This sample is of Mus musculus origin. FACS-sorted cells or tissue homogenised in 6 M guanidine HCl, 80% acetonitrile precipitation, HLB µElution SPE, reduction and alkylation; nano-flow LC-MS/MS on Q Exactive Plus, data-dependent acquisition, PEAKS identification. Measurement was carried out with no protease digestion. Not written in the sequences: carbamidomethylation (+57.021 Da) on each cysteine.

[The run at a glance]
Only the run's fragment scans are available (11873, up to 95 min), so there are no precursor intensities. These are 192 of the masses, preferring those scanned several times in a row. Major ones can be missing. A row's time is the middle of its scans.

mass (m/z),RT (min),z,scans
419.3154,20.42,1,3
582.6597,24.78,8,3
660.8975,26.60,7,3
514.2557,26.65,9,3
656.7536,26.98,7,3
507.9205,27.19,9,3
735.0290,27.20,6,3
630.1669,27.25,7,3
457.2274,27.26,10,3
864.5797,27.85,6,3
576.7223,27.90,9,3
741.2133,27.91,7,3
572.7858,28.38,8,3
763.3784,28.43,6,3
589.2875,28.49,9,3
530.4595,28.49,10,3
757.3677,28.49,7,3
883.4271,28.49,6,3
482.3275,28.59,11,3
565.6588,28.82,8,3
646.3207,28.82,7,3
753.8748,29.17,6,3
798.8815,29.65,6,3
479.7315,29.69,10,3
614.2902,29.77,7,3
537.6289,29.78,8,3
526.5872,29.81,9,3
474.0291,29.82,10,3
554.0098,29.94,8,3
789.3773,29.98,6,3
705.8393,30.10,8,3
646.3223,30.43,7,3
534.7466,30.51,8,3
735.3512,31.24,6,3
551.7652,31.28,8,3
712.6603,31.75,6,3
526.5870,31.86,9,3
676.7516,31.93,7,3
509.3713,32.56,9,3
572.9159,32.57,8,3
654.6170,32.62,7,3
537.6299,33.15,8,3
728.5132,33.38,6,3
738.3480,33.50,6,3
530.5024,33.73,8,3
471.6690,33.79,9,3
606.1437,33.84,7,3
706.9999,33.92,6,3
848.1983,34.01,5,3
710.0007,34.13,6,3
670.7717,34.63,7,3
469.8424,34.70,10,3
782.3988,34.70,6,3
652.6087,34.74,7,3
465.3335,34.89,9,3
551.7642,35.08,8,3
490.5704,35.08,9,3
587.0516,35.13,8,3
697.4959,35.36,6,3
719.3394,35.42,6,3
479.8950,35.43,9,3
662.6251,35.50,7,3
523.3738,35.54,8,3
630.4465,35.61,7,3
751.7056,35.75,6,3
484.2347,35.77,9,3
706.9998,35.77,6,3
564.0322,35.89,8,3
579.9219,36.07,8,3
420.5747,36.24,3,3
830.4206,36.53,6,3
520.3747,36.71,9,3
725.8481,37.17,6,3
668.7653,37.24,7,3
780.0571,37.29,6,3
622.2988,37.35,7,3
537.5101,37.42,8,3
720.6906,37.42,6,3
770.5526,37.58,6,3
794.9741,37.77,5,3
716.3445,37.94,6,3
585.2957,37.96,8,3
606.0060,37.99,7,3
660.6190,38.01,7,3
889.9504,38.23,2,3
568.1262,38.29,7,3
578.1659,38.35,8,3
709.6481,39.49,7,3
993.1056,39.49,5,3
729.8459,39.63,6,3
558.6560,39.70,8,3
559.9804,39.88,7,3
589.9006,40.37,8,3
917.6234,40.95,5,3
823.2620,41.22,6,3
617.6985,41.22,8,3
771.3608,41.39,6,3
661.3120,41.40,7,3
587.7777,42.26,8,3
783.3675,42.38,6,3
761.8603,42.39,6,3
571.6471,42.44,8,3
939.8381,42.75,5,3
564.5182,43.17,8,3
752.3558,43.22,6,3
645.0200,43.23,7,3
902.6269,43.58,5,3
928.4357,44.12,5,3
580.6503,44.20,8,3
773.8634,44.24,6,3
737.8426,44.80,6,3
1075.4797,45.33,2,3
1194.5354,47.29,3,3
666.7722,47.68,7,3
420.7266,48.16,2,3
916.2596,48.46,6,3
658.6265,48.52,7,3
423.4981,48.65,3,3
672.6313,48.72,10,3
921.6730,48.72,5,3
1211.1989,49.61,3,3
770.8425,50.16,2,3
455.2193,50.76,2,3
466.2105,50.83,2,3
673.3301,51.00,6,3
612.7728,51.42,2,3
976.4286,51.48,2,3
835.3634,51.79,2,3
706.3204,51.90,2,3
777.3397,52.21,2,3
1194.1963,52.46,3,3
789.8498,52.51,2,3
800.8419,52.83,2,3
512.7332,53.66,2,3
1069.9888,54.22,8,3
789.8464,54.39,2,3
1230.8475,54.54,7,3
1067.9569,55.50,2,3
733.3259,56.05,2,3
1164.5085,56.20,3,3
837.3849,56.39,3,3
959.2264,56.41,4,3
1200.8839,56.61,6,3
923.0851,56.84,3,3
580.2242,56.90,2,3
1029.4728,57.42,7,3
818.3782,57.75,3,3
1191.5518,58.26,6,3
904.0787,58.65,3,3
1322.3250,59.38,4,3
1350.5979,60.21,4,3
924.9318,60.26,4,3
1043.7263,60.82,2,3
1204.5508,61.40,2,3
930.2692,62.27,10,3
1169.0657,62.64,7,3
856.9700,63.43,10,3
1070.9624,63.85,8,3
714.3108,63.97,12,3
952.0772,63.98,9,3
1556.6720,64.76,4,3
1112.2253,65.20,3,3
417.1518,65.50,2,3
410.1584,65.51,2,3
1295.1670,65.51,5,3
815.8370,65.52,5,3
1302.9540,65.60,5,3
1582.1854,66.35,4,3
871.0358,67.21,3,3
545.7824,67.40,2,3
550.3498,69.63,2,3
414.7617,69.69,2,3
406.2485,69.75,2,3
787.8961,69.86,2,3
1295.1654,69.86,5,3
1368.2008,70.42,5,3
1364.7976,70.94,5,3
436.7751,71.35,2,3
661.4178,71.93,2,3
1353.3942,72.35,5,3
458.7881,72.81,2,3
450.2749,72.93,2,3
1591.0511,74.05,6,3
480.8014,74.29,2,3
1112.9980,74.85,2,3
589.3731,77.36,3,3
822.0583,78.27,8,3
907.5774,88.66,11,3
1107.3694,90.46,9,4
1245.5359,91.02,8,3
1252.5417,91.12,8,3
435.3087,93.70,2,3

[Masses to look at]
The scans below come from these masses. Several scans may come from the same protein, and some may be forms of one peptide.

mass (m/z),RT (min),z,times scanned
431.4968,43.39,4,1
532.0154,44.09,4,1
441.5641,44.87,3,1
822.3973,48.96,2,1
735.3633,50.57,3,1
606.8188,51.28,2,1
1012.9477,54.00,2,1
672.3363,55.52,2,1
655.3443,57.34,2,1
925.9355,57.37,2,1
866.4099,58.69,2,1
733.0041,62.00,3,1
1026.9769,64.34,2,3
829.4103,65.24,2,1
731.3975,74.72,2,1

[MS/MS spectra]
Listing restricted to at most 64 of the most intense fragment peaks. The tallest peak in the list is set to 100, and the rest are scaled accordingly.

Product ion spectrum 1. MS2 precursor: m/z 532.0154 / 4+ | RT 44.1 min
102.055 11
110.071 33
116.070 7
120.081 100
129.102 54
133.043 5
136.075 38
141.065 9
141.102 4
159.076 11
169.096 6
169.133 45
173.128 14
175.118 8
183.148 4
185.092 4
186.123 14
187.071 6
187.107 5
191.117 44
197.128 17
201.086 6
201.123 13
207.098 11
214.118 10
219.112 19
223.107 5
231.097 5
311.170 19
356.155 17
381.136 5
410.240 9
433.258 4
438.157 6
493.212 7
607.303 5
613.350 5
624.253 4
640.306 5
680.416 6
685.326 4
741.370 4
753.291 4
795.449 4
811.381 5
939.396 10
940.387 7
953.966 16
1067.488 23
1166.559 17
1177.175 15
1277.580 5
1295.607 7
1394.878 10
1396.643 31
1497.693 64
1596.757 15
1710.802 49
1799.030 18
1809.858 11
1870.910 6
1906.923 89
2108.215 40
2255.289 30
Fragment matches: y3 +HEA 356.155, y4 +H 493.212, y5 +M 624.253, y6 +E 753.291, y8 +SV 939.396, y9 +K 1067.488, y10 +V 1166.559, y11 +E 1295.607, y12 +T 1396.643, y13 +T 1497.693, y14 +V 1596.757, y15 +N 1710.802, y16 +V 1809.858, b2 +FA 219.112, b17 1906.923, b17(2+) 953.966, y2-H2O 201.086, y11-H2O 1277.580, a2 191.117, int. AP-CO 141.102, int. AP 169.096, int. PV-CO 169.133, int. VT-CO 173.128, int. VN-CO 186.123, int. SV 187.107, int. PV 197.128, int. VT 201.123, int. VN 214.118, int. TE 231.097, int. PVN 311.170, int. PVNV 410.240, E immonium 102.055, H immonium 110.071, F immonium 120.081
Match: FAPVNVTTEVKSVEMHHEA - very high
From: Elongation factor 1-alpha 1 (Eef1a1, P10126)

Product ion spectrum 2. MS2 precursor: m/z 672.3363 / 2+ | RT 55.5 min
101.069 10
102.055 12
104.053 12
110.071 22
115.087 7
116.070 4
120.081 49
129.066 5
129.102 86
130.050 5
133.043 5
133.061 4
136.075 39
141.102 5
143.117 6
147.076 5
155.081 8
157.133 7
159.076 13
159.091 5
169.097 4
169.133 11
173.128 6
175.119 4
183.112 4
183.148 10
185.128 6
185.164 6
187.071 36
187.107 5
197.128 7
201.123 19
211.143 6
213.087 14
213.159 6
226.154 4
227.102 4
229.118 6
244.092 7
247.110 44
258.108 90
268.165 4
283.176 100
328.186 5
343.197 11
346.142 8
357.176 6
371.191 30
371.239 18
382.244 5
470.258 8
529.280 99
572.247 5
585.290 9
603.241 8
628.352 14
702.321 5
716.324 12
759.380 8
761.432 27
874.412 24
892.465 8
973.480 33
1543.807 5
Fragment matches: y2 +PM 247.110, y5 +PGK 529.280, y6 +V 628.352, y7 +M 759.380, y8 +D 874.412, y9 +V 973.480, b2 +DA 187.071, b3 +A 258.108, b4 +I 371.191, b5 +V 470.258, b6 +D 585.290, b7 +M 716.324, a2 159.076, a4 343.197, int. PG 155.081, int. AI-CO 157.133, int. VP-CO 169.133, int. AI 185.128, int. IV-CO 185.164, int. VP 197.128, int. IV 213.159, int. KP 226.154, int. PGK 283.176, int. IVD 328.186, int. VDM 346.142, int. VPGK 382.244, M immonium 104.053
Match: DAAIVDMVPGKPM - very high
From: Elongation factor 1-alpha 1 (Eef1a1, P10126)

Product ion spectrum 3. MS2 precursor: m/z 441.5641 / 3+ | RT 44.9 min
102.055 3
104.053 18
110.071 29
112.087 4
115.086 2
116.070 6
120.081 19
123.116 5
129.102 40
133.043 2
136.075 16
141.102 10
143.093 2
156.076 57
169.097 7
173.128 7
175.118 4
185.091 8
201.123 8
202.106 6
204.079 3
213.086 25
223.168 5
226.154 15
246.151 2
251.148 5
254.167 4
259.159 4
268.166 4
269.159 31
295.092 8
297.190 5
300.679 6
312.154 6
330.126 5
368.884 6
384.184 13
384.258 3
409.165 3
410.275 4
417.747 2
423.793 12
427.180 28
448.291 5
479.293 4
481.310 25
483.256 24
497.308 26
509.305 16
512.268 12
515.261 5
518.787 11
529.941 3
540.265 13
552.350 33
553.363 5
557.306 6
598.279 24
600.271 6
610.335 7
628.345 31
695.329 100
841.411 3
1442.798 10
Fragment matches: y1 +H 156.076, y2 +L 269.159, y3 +D 384.184, y4 +V 483.256, y5 +D 598.279, y6 +P 695.329, b2 +AP 169.097, b3 +K 297.190, b4 +I 410.275, b5 +S 497.308, b6 +M 628.345, y2-H2O 251.148, b5-H2O 479.293, b6-H2O 610.335, a2 141.102, int. IS-CO 173.128, int. PD-CO 185.091, int. IS 201.123, int. PD 213.086, int. PK 226.154, int. PDV 312.154, int. DVD 330.126, int. PDVD 427.180, int. PDVDL 540.265, int. PKISM 557.306, M immonium 104.053, H immonium 110.071
Match: APKISMPDVDLH - very high
From: AHNAK nucleoprotein (Ahnak, E9Q616)

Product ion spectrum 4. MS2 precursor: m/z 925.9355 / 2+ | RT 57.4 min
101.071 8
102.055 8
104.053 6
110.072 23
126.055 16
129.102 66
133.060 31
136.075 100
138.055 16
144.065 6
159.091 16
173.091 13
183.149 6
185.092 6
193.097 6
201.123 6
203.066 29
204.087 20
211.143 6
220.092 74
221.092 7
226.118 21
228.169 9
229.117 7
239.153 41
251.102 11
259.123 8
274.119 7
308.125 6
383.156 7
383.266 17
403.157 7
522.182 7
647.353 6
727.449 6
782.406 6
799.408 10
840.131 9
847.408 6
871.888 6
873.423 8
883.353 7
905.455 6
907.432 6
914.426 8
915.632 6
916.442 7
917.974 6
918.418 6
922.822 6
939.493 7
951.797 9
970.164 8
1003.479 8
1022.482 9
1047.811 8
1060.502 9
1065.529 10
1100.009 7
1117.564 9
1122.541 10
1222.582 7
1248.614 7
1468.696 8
Fragment matches: y1 +N 133.060, y2 +S 220.092, y3 +Y 383.156, b2 +VK 228.169, b6 727.449, b10 1248.614, b12 +YG 1468.696, y2-NH3 203.066, b2-NH3 211.143, int. GYS 308.125, int. YDNE 522.182, E immonium 102.055, Y immonium 136.075, W immonium 159.091
Match: VKLISWYDNEYGYSN - high
From: Glyceraldehyde-3-phosphate dehydrogenase (Gapdh, P16858)

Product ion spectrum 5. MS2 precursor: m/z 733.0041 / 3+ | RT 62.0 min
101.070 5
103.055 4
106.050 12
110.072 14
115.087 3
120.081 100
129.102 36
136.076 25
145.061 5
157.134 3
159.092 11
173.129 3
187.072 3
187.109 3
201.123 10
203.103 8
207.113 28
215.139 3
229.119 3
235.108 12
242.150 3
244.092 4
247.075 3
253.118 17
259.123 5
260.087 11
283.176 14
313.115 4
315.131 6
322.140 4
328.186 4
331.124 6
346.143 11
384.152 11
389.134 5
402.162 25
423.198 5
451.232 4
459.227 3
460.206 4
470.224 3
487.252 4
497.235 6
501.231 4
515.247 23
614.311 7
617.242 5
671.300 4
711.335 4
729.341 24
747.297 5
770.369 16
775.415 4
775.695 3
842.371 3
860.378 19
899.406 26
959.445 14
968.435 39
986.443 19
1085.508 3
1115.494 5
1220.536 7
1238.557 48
Fragment matches: y1 +S 106.050, y2 +F 253.118, y11 1238.557, b2 +SG 145.061, b3 +D 260.087, b4 +A 331.124, b5 +A 402.162, b6 +I 515.247, b7 +V 614.311, b8 +D 729.341, b9 +M 860.378, b10 +V 959.445, y2-H2O 235.108, y3-H2O 322.140, y11-H2O 1220.536, b4-H2O 313.115, b5-H2O 384.152, b6-H2O 497.235, b8-H2O 711.335, b9-H2O 842.371, a6 487.252, int. DA 187.072, int. VE-CO 201.123, int. VE 229.119, int. GDA 244.092, int. DM 247.075, int. PGK 283.176, int. GDAA 315.131, int. IVD 328.186, int. VDM 346.143, int. PMC 389.134, int. IVDM 459.227, int. PMCVE 617.242, int. PGKPMC 671.300, F immonium 120.081
Match: SGDAAIVDMVPGKPMCVESFS - very high
From: Elongation factor 1-alpha 1 (Eef1a1, P10126)

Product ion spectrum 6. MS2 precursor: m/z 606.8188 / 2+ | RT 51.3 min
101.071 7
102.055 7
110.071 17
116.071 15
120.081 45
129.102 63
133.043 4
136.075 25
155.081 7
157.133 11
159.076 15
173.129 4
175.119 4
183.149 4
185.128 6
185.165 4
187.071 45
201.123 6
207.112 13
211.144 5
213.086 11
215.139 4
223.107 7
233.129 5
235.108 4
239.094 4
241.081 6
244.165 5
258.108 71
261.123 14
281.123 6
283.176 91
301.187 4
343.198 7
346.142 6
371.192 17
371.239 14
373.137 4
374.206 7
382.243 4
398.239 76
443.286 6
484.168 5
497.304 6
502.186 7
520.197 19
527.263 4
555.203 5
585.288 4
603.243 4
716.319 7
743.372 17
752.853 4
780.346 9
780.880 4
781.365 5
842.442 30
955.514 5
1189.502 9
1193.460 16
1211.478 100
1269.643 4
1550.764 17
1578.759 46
Compared with scan 2, this peptide measures about 131.04 Da lighter. Shared peaks include scan 2's b2, b3, b4, b6 and b7. Moved by the same mass: that scan's y2 to 116.071 (y1 here), y5 to 398.239 (y4 here), y6 to 497.304 (y5 here), y8 to 743.372 (y7 here), y9 to 842.442 (y8 here).
Fragment matches: y1 +P 116.071, y2 +K 244.165, y3 +G 301.187, y4 +P 398.239, y5 +V 497.304, y7 +DM 743.372, y8 +V 842.442, y9 +I 955.514, b2 +DA 187.071, b3 +A 258.108, b4 +I 371.192, b6 +VD 585.288, b7 +M 716.319, y3-H2O 283.176, a2 159.076, a4 343.198, int. VDM 346.142, int. VPGK 382.243
Match: DAAIVDMVPGKP - very high
From: Elongation factor 1-alpha 1 (Eef1a1, P10126)

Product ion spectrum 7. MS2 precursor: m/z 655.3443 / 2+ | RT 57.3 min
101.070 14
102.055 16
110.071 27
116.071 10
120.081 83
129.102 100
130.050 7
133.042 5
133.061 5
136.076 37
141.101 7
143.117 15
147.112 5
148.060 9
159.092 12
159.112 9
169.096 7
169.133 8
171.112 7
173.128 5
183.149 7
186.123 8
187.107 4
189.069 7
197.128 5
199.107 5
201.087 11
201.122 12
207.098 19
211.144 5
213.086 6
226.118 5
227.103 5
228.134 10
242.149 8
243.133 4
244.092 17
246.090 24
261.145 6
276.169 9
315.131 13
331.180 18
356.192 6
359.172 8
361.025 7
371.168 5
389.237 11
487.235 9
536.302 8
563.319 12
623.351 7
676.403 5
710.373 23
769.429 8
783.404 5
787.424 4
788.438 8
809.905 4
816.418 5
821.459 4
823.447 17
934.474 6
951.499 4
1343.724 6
Fragment matches: y1 +E 148.060, y2 +L 261.145, y3 +K 389.237, y4 +F 536.302, y5 +S 623.351, y6 +S 710.373, y7 +I 823.447, y8 +Q 951.499, b2 +MG 189.069, b3 +G 246.090, b4 +L 359.172, b5 +Q 487.235, y1-H2O 130.050, y2-H2O 243.133, y8-NH3 934.474, a4 331.180, int. GGL 228.134, int. GGLQ 356.192, Q immonium 101.070, E immonium 102.055, F immonium 120.081
Match: MGGLQISSFKLE - very high
From: Galectin-2 (Lgals2, Q9CQW5)

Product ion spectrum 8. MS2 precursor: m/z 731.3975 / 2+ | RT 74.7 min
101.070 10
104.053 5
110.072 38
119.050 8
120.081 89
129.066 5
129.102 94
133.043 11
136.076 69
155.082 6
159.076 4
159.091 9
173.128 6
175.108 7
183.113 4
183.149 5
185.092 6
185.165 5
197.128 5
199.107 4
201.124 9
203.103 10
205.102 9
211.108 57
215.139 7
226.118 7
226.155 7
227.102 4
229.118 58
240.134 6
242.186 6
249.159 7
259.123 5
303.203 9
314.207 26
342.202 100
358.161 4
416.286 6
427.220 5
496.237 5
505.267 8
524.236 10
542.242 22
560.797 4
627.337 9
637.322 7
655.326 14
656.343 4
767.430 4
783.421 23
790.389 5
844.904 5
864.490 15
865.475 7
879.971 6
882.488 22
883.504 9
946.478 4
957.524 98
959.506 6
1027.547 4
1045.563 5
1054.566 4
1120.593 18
Fragment matches: y2 +VG 175.108, y3 +K 303.203, y4 +L 416.286, y9 957.524, y10 +Y 1120.593, y10(2+) 560.797, b2 +[+42.0106]-SV 229.118, b3 +L 342.202, b4 +Y 505.267, b2-H2O 211.108, a2 201.124, a3 314.207, int. PS 185.092, int. LK 242.186, int. LED 358.161, int. PSLE 427.220, int. PSLED 542.242, int. PSLEDL 655.326, Y immonium 136.076
Match: [+42.0106]-SVLYPSLEDLKVG - very high
From: Syntenin-2 (Sdcbp2, Q99JZ0)

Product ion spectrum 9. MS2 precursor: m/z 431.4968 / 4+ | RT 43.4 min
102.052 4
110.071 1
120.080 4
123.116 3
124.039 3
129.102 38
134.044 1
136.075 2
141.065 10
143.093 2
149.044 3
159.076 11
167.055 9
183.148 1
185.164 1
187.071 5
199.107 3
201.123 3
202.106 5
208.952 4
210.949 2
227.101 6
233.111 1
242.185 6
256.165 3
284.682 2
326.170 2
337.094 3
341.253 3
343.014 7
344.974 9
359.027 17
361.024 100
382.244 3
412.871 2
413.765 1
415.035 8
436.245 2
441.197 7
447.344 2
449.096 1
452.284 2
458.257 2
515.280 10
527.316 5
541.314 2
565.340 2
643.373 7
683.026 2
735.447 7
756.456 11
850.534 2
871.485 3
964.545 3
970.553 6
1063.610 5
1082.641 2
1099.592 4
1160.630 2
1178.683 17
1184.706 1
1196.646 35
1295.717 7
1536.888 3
Fragment matches: y1 +D 134.044, y2 +V 233.111, y4 +PK 458.257, y5 +G 515.280, y6 +K 643.373, y7 +I 756.456, y8 +D 871.485, y8(2+) 436.245, y9 +V 970.553, y10 +E 1099.592, y11 +P 1196.646, y12 +V 1295.717, y14 +IK 1536.888, b2 +GE 187.071, b5 +IKV 527.316, a2 159.076, int. VPE 326.170, int. IKV 341.253, int. GPKV 382.244, int. PEVD 441.197
Match: GEIKVPEVDIKGPKVD - very high
From: AHNAK nucleoprotein (Ahnak, E9Q616)

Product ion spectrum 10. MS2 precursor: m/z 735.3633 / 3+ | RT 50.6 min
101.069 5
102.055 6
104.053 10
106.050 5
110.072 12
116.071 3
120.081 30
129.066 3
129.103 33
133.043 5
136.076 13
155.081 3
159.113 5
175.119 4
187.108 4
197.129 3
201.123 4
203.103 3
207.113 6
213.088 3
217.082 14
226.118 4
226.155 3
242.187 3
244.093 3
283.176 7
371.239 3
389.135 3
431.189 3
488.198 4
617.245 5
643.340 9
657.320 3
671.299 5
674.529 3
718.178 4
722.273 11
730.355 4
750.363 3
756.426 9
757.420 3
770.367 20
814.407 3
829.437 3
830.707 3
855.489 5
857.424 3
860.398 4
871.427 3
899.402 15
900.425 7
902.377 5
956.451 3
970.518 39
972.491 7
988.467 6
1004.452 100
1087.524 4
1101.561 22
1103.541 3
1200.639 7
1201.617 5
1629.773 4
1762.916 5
Fragment matches: y1 +S 106.050, y9 1004.452, b2 +LK 242.187, b7 643.340, b8 +I 756.426, b9 +V 855.489, b10 +D 970.518, b11 +M 1101.561, b12 +V 1200.639, y2-H2O 217.082, int. PG 155.081, int. VP 197.129, int. KP 226.155, int. GDA 244.093, int. PGK 283.176, int. PMCV 488.198, int. PMCVE 617.245, int. PGKPMC 671.299, E immonium 102.055, M immonium 104.053, C(cam) immonium 133.043
Match: LKSGDAAIVDMVPGKPMCVES - high
From: Elongation factor 1-alpha 1 (Eef1a1, P10126)

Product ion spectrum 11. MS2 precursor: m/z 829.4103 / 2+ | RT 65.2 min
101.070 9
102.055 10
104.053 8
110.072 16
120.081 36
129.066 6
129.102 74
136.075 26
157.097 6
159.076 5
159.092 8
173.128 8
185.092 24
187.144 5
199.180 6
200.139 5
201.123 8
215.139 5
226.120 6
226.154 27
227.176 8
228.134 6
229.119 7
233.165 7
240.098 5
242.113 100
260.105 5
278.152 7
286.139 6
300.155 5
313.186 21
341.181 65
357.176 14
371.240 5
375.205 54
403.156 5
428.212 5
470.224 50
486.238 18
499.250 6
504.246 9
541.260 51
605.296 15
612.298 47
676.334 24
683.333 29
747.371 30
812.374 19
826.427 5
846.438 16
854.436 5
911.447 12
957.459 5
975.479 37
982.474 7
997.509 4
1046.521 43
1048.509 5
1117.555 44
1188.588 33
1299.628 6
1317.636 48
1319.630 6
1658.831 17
Fragment matches: y2 +KM 278.152, y3 +P 375.205, y4 +E 504.246, y5 +T 605.296, y6 +A 676.334, y7 +A 747.371, y8 +V 846.438, y9 +E 975.479, y10 +A 1046.521, y11 +A 1117.555, y12 +A 1188.588, y13 +E 1317.636, b2 +[+42.0106]-AA 185.092, b3 +G 242.113, b4 +V 341.181, b5 +E 470.224, b6 +A 541.260, b7 +A 612.298, b8 +A 683.333, b9 +E 812.374, b10 +V 911.447, b11 +A 982.474, y4-H2O 486.238, y13-H2O 1299.628, a2 157.097, a4 313.186, int. AG-CO 101.070, int. AG 129.066, int. VE-CO 201.123, int. PK 226.154, int. AGV 228.134, int. VE 229.119, int. GVE 286.139, int. VEA 300.155, int. AGVE 357.176, E immonium 102.055, M immonium 104.053
Match: [+42.0106]-AAGVEAAAEVAATEPKM - very high
From: Heterogeneous nuclear ribonucleoprotein M (Hnrnpm, Q9D0E1)

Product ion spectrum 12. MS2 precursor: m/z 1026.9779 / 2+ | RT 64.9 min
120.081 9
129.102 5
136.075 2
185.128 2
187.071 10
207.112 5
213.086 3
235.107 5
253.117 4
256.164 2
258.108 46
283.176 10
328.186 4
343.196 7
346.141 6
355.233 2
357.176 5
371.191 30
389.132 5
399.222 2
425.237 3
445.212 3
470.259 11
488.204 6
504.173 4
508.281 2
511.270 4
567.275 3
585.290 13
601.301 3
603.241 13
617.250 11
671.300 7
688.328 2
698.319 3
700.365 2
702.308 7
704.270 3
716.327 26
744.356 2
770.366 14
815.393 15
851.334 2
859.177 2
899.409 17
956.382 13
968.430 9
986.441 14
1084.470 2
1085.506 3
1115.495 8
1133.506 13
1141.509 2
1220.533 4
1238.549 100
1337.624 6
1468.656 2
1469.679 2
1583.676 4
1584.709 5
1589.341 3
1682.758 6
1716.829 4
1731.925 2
Against scan 5, this peptide measures about 144.05 Da lighter. Shared peaks include that scan's y2 and y11. Shifted by that mass: that scan's b4 to 187.071 (b2 here), b5 to 258.108 (b3 here), b6 to 371.191 (b4 here), b7 to 470.259 (b5 here), b8 to 585.290 (b6 here).
Fragment matches: y2 +FS 253.117, y8 956.382, y9 +K 1084.470, y10 +G 1141.509, y11 +P 1238.549, y12 +V 1337.624, y13 +M 1468.656, y14 +D 1583.676, y15 +V 1682.758, b2 +DA 187.071, b3 +A 258.108, b4 +I 371.191, b5 +V 470.259, b6 +D 585.290, b7 +M 716.327, b8 +V 815.393, y2-H2O 235.107, y11-H2O 1220.533, b6-H2O 567.275, b7-H2O 698.319, a4 343.196, a7 688.328, int. AI 185.128, int. AAI 256.164, int. PGK 283.176, int. IVD 328.186, int. VDM 346.141, int. AAIV 355.233, int. PMC 389.132, int. AIVD 399.222, int. VDMV 445.212, int. PGKPM 511.270, int. PGKPMC 671.300, int. PMCVES 704.270, F immonium 120.081
Match: DAAIVDMVPGKPMCVESFS - very high
From: Elongation factor 1-alpha 1 (Eef1a1, P10126)

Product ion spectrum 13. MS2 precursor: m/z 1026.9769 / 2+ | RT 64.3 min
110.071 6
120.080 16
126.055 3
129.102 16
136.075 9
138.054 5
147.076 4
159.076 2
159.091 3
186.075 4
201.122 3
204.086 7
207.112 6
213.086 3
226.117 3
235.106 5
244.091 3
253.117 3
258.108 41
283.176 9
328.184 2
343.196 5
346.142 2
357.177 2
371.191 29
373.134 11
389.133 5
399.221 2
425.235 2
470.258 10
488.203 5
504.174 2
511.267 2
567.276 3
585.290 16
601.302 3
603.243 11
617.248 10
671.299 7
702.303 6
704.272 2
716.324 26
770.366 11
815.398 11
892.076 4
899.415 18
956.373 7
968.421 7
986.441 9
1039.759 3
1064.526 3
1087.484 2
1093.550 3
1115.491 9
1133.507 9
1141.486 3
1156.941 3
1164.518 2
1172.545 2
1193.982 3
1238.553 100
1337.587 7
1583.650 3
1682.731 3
The same precursor as scan 12. The peaks in common include that scan's b7, b8, y2, y8, y10, y11, y14 and y15.
Fragment matches: y2 +FS 253.117, y8 956.373, y10 +GK 1141.486, y11 +P 1238.553, y14 +DMV 1583.650, y15 +V 1682.731, b3 +DAA 258.108, b4 +I 371.191, b5 +V 470.258, b6 +D 585.290, b7 +M 716.324, b8 +V 815.398, y2-H2O 235.106, b6-H2O 567.276, a2 159.076, a4 343.196, int. PGK 283.176, int. IVD 328.184, int. VDM 346.142, int. AIVD 399.221, int. PGKPM 511.267, int. PGKPMC 671.299, int. PMCVES 704.272, F immonium 120.080
Match: DAAIVDMVPGKPMCVESFS - very high
From: Elongation factor 1-alpha 1 (Eef1a1, P10126)

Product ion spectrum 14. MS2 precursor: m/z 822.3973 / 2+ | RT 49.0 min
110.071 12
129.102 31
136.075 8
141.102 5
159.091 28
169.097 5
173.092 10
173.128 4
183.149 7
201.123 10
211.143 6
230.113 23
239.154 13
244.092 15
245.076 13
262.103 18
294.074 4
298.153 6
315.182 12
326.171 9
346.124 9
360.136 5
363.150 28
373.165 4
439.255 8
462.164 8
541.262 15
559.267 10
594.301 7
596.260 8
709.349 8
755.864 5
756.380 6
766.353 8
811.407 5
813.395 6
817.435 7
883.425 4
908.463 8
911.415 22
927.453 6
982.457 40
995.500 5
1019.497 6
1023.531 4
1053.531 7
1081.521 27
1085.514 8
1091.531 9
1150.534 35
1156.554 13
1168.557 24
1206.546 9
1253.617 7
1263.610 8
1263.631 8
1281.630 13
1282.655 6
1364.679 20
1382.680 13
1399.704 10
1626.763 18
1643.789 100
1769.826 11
Fragment matches: y2 +QD 262.103, y3 +T 363.150, y9 927.453, y11 +SA 1085.514, y12 +A 1156.554, b2 +[+42.0106]-MW 360.136, b4 +KA 559.267, b8 911.415, b9 +A 982.457, b10 +V 1081.521, b10(2+) 541.262, b11 +S 1168.557, b12 +I 1281.630, b13 +T 1382.680, b14(2+) +Q 755.864, y2-H2O 244.092, y2-NH3 245.076, y3-NH3 346.124, b11-H2O 1150.534, b12-H2O 1263.631, b13-H2O 1364.679, a8 883.425, a10 1053.531, parent-H2O(2+) 813.395, int. SI-CO 173.128, int. SI 201.123, int. TQ 230.113, int. WK 315.182, H immonium 110.071, W immonium 159.091
Match: [+42.0106]-MWKASAGHAVSITQD - very high
From: Src substrate cortactin (Cttn, Q60598)

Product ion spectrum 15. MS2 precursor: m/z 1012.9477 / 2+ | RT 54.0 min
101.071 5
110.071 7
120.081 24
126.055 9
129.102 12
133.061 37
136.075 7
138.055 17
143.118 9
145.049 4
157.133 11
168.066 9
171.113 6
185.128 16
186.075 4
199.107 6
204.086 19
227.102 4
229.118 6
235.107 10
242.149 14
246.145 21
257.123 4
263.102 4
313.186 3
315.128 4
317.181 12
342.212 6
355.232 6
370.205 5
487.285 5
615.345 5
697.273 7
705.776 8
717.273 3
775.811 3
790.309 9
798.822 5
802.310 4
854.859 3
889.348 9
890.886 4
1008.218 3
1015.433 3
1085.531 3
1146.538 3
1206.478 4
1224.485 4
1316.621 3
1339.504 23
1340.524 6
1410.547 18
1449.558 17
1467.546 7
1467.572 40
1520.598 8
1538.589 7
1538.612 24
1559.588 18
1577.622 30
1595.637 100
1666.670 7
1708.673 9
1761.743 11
Fragment matches: y1 +N 133.061, y2 +L 246.145, y3 +A 317.181, y5 +GI 487.285, y7 +GA 615.345, b2 +DF 263.102, b7 802.310, b8 +S 889.348, b11 +STF 1224.485, b12 +D 1339.504, b13 +A 1410.547, b13(2+) 705.776, b14 +G 1467.572, b15 +A 1538.612, b16 +G 1595.637, b17(2+) +I 854.859, y2-NH3 229.118, b11-H2O 1206.478, b13-NH3(2+) 697.273, b14-H2O 1449.558, b15-H2O 1520.598, b16-H2O 1577.622, b18-H2O 1761.743, a2 235.107, int. GI-CO 143.118, int. IA-CO 157.133, int. GI 171.113, int. IA 185.128, int. AGI 242.149, int. AGAG 257.123, int. AGIA 313.186, int. DAGA 315.128, int. GIAL 355.232, H immonium 110.071, F immonium 120.081
Match: DFNSNSHSSTFDAGAGIALN - very high
From: Glyceraldehyde-3-phosphate dehydrogenase (Gapdh, P16858)

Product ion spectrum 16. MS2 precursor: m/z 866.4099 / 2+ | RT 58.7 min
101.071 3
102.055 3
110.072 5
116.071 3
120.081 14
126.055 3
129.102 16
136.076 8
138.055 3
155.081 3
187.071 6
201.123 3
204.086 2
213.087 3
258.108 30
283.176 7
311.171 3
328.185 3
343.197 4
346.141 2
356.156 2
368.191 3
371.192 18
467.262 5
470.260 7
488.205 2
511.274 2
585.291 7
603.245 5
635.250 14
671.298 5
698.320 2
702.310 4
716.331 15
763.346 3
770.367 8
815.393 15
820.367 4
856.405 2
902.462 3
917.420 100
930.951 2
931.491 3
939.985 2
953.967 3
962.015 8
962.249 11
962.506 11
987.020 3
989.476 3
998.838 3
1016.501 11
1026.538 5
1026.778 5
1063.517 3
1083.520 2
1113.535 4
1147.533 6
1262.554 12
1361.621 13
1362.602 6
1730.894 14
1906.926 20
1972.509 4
Compared with scan 13, the neutral mass is about 321.13 Da lighter. Recurring here: scan 13's b3, b4, b5, b6, b7 and b8. Moved by the same mass: that scan's y8 to 635.250 (y5 here), y10 to 820.367 (y7 here), y11 to 917.420 (y8 here), y15 to 1361.621 (y12 here).
Fragment matches: y5 635.250, y6 +K 763.346, y7 +G 820.367, y8 +P 917.420, y10 +MV 1147.533, y11 +D 1262.554, y12 +V 1361.621, b2 +DA 187.071, b3 +A 258.108, b4 +I 371.192, b5 +V 470.260, b6 +D 585.291, b7 +M 716.331, b8 +V 815.393, b7-H2O 698.320, a4 343.197, int. PG 155.081, int. PGK 283.176, int. IVD 328.185, int. VDM 346.141, int. PGKPMC 671.298, E immonium 102.055
Match: DAAIVDMVPGKPMCVE - very high
From: Elongation factor 1-alpha 1 (Eef1a1, P10126)

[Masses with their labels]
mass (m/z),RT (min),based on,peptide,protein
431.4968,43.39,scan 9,GEIKVPEVDIKGPKVD,Ahnak
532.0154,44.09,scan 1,FAPVNVTTEVKSVEMHHEA,Eef1a1
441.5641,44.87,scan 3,APKISMPDVDLH,Ahnak
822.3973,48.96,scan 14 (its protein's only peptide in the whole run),[+42.0106]-MWKASAGHAVSITQD,Cttn (rests on one peptide)
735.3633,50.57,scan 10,LKSGDAAIVDMVPGKPMCVES,Eef1a1
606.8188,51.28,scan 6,DAAIVDMVPGKP,Eef1a1
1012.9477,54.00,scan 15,DFNSNSHSSTFDAGAGIALN,Gapdh
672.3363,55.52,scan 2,DAAIVDMVPGKPM,Eef1a1
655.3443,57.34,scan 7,MGGLQISSFKLE,Lgals2
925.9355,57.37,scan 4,VKLISWYDNEYGYSN,Gapdh
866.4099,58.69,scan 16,DAAIVDMVPGKPMCVE,Eef1a1
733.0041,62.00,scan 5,SGDAAIVDMVPGKPMCVESFS,Eef1a1
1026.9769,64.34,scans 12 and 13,DAAIVDMVPGKPMCVESFS,Eef1a1
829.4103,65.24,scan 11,[+42.0106]-AAGVEAAAEVAATEPKM,Hnrnpm
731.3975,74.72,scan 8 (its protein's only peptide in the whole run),[+42.0106]-SVLYPSLEDLKVG,Sdcbp2 (rests on one peptide)

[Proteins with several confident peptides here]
- Scans 1, 2, 5, 6, 10, 12, 13 and 16: 7 peptides of Elongation factor 1-alpha 1 (Eef1a1, P10126). These scans cover residues 280-298 and 394-416 of its 462 residues.
- Scans 3 and 9: 2 peptides of AHNAK nucleoprotein (Ahnak, E9Q616). These scans cover residues 814-825 and 2592-2607 of its 5656 residues.
- Scans 4 and 15: 2 peptides of Glyceraldehyde-3-phosphate dehydrogenase (Gapdh, P16858). These scans cover residues 283-302 and 306-320 of its 333 residues.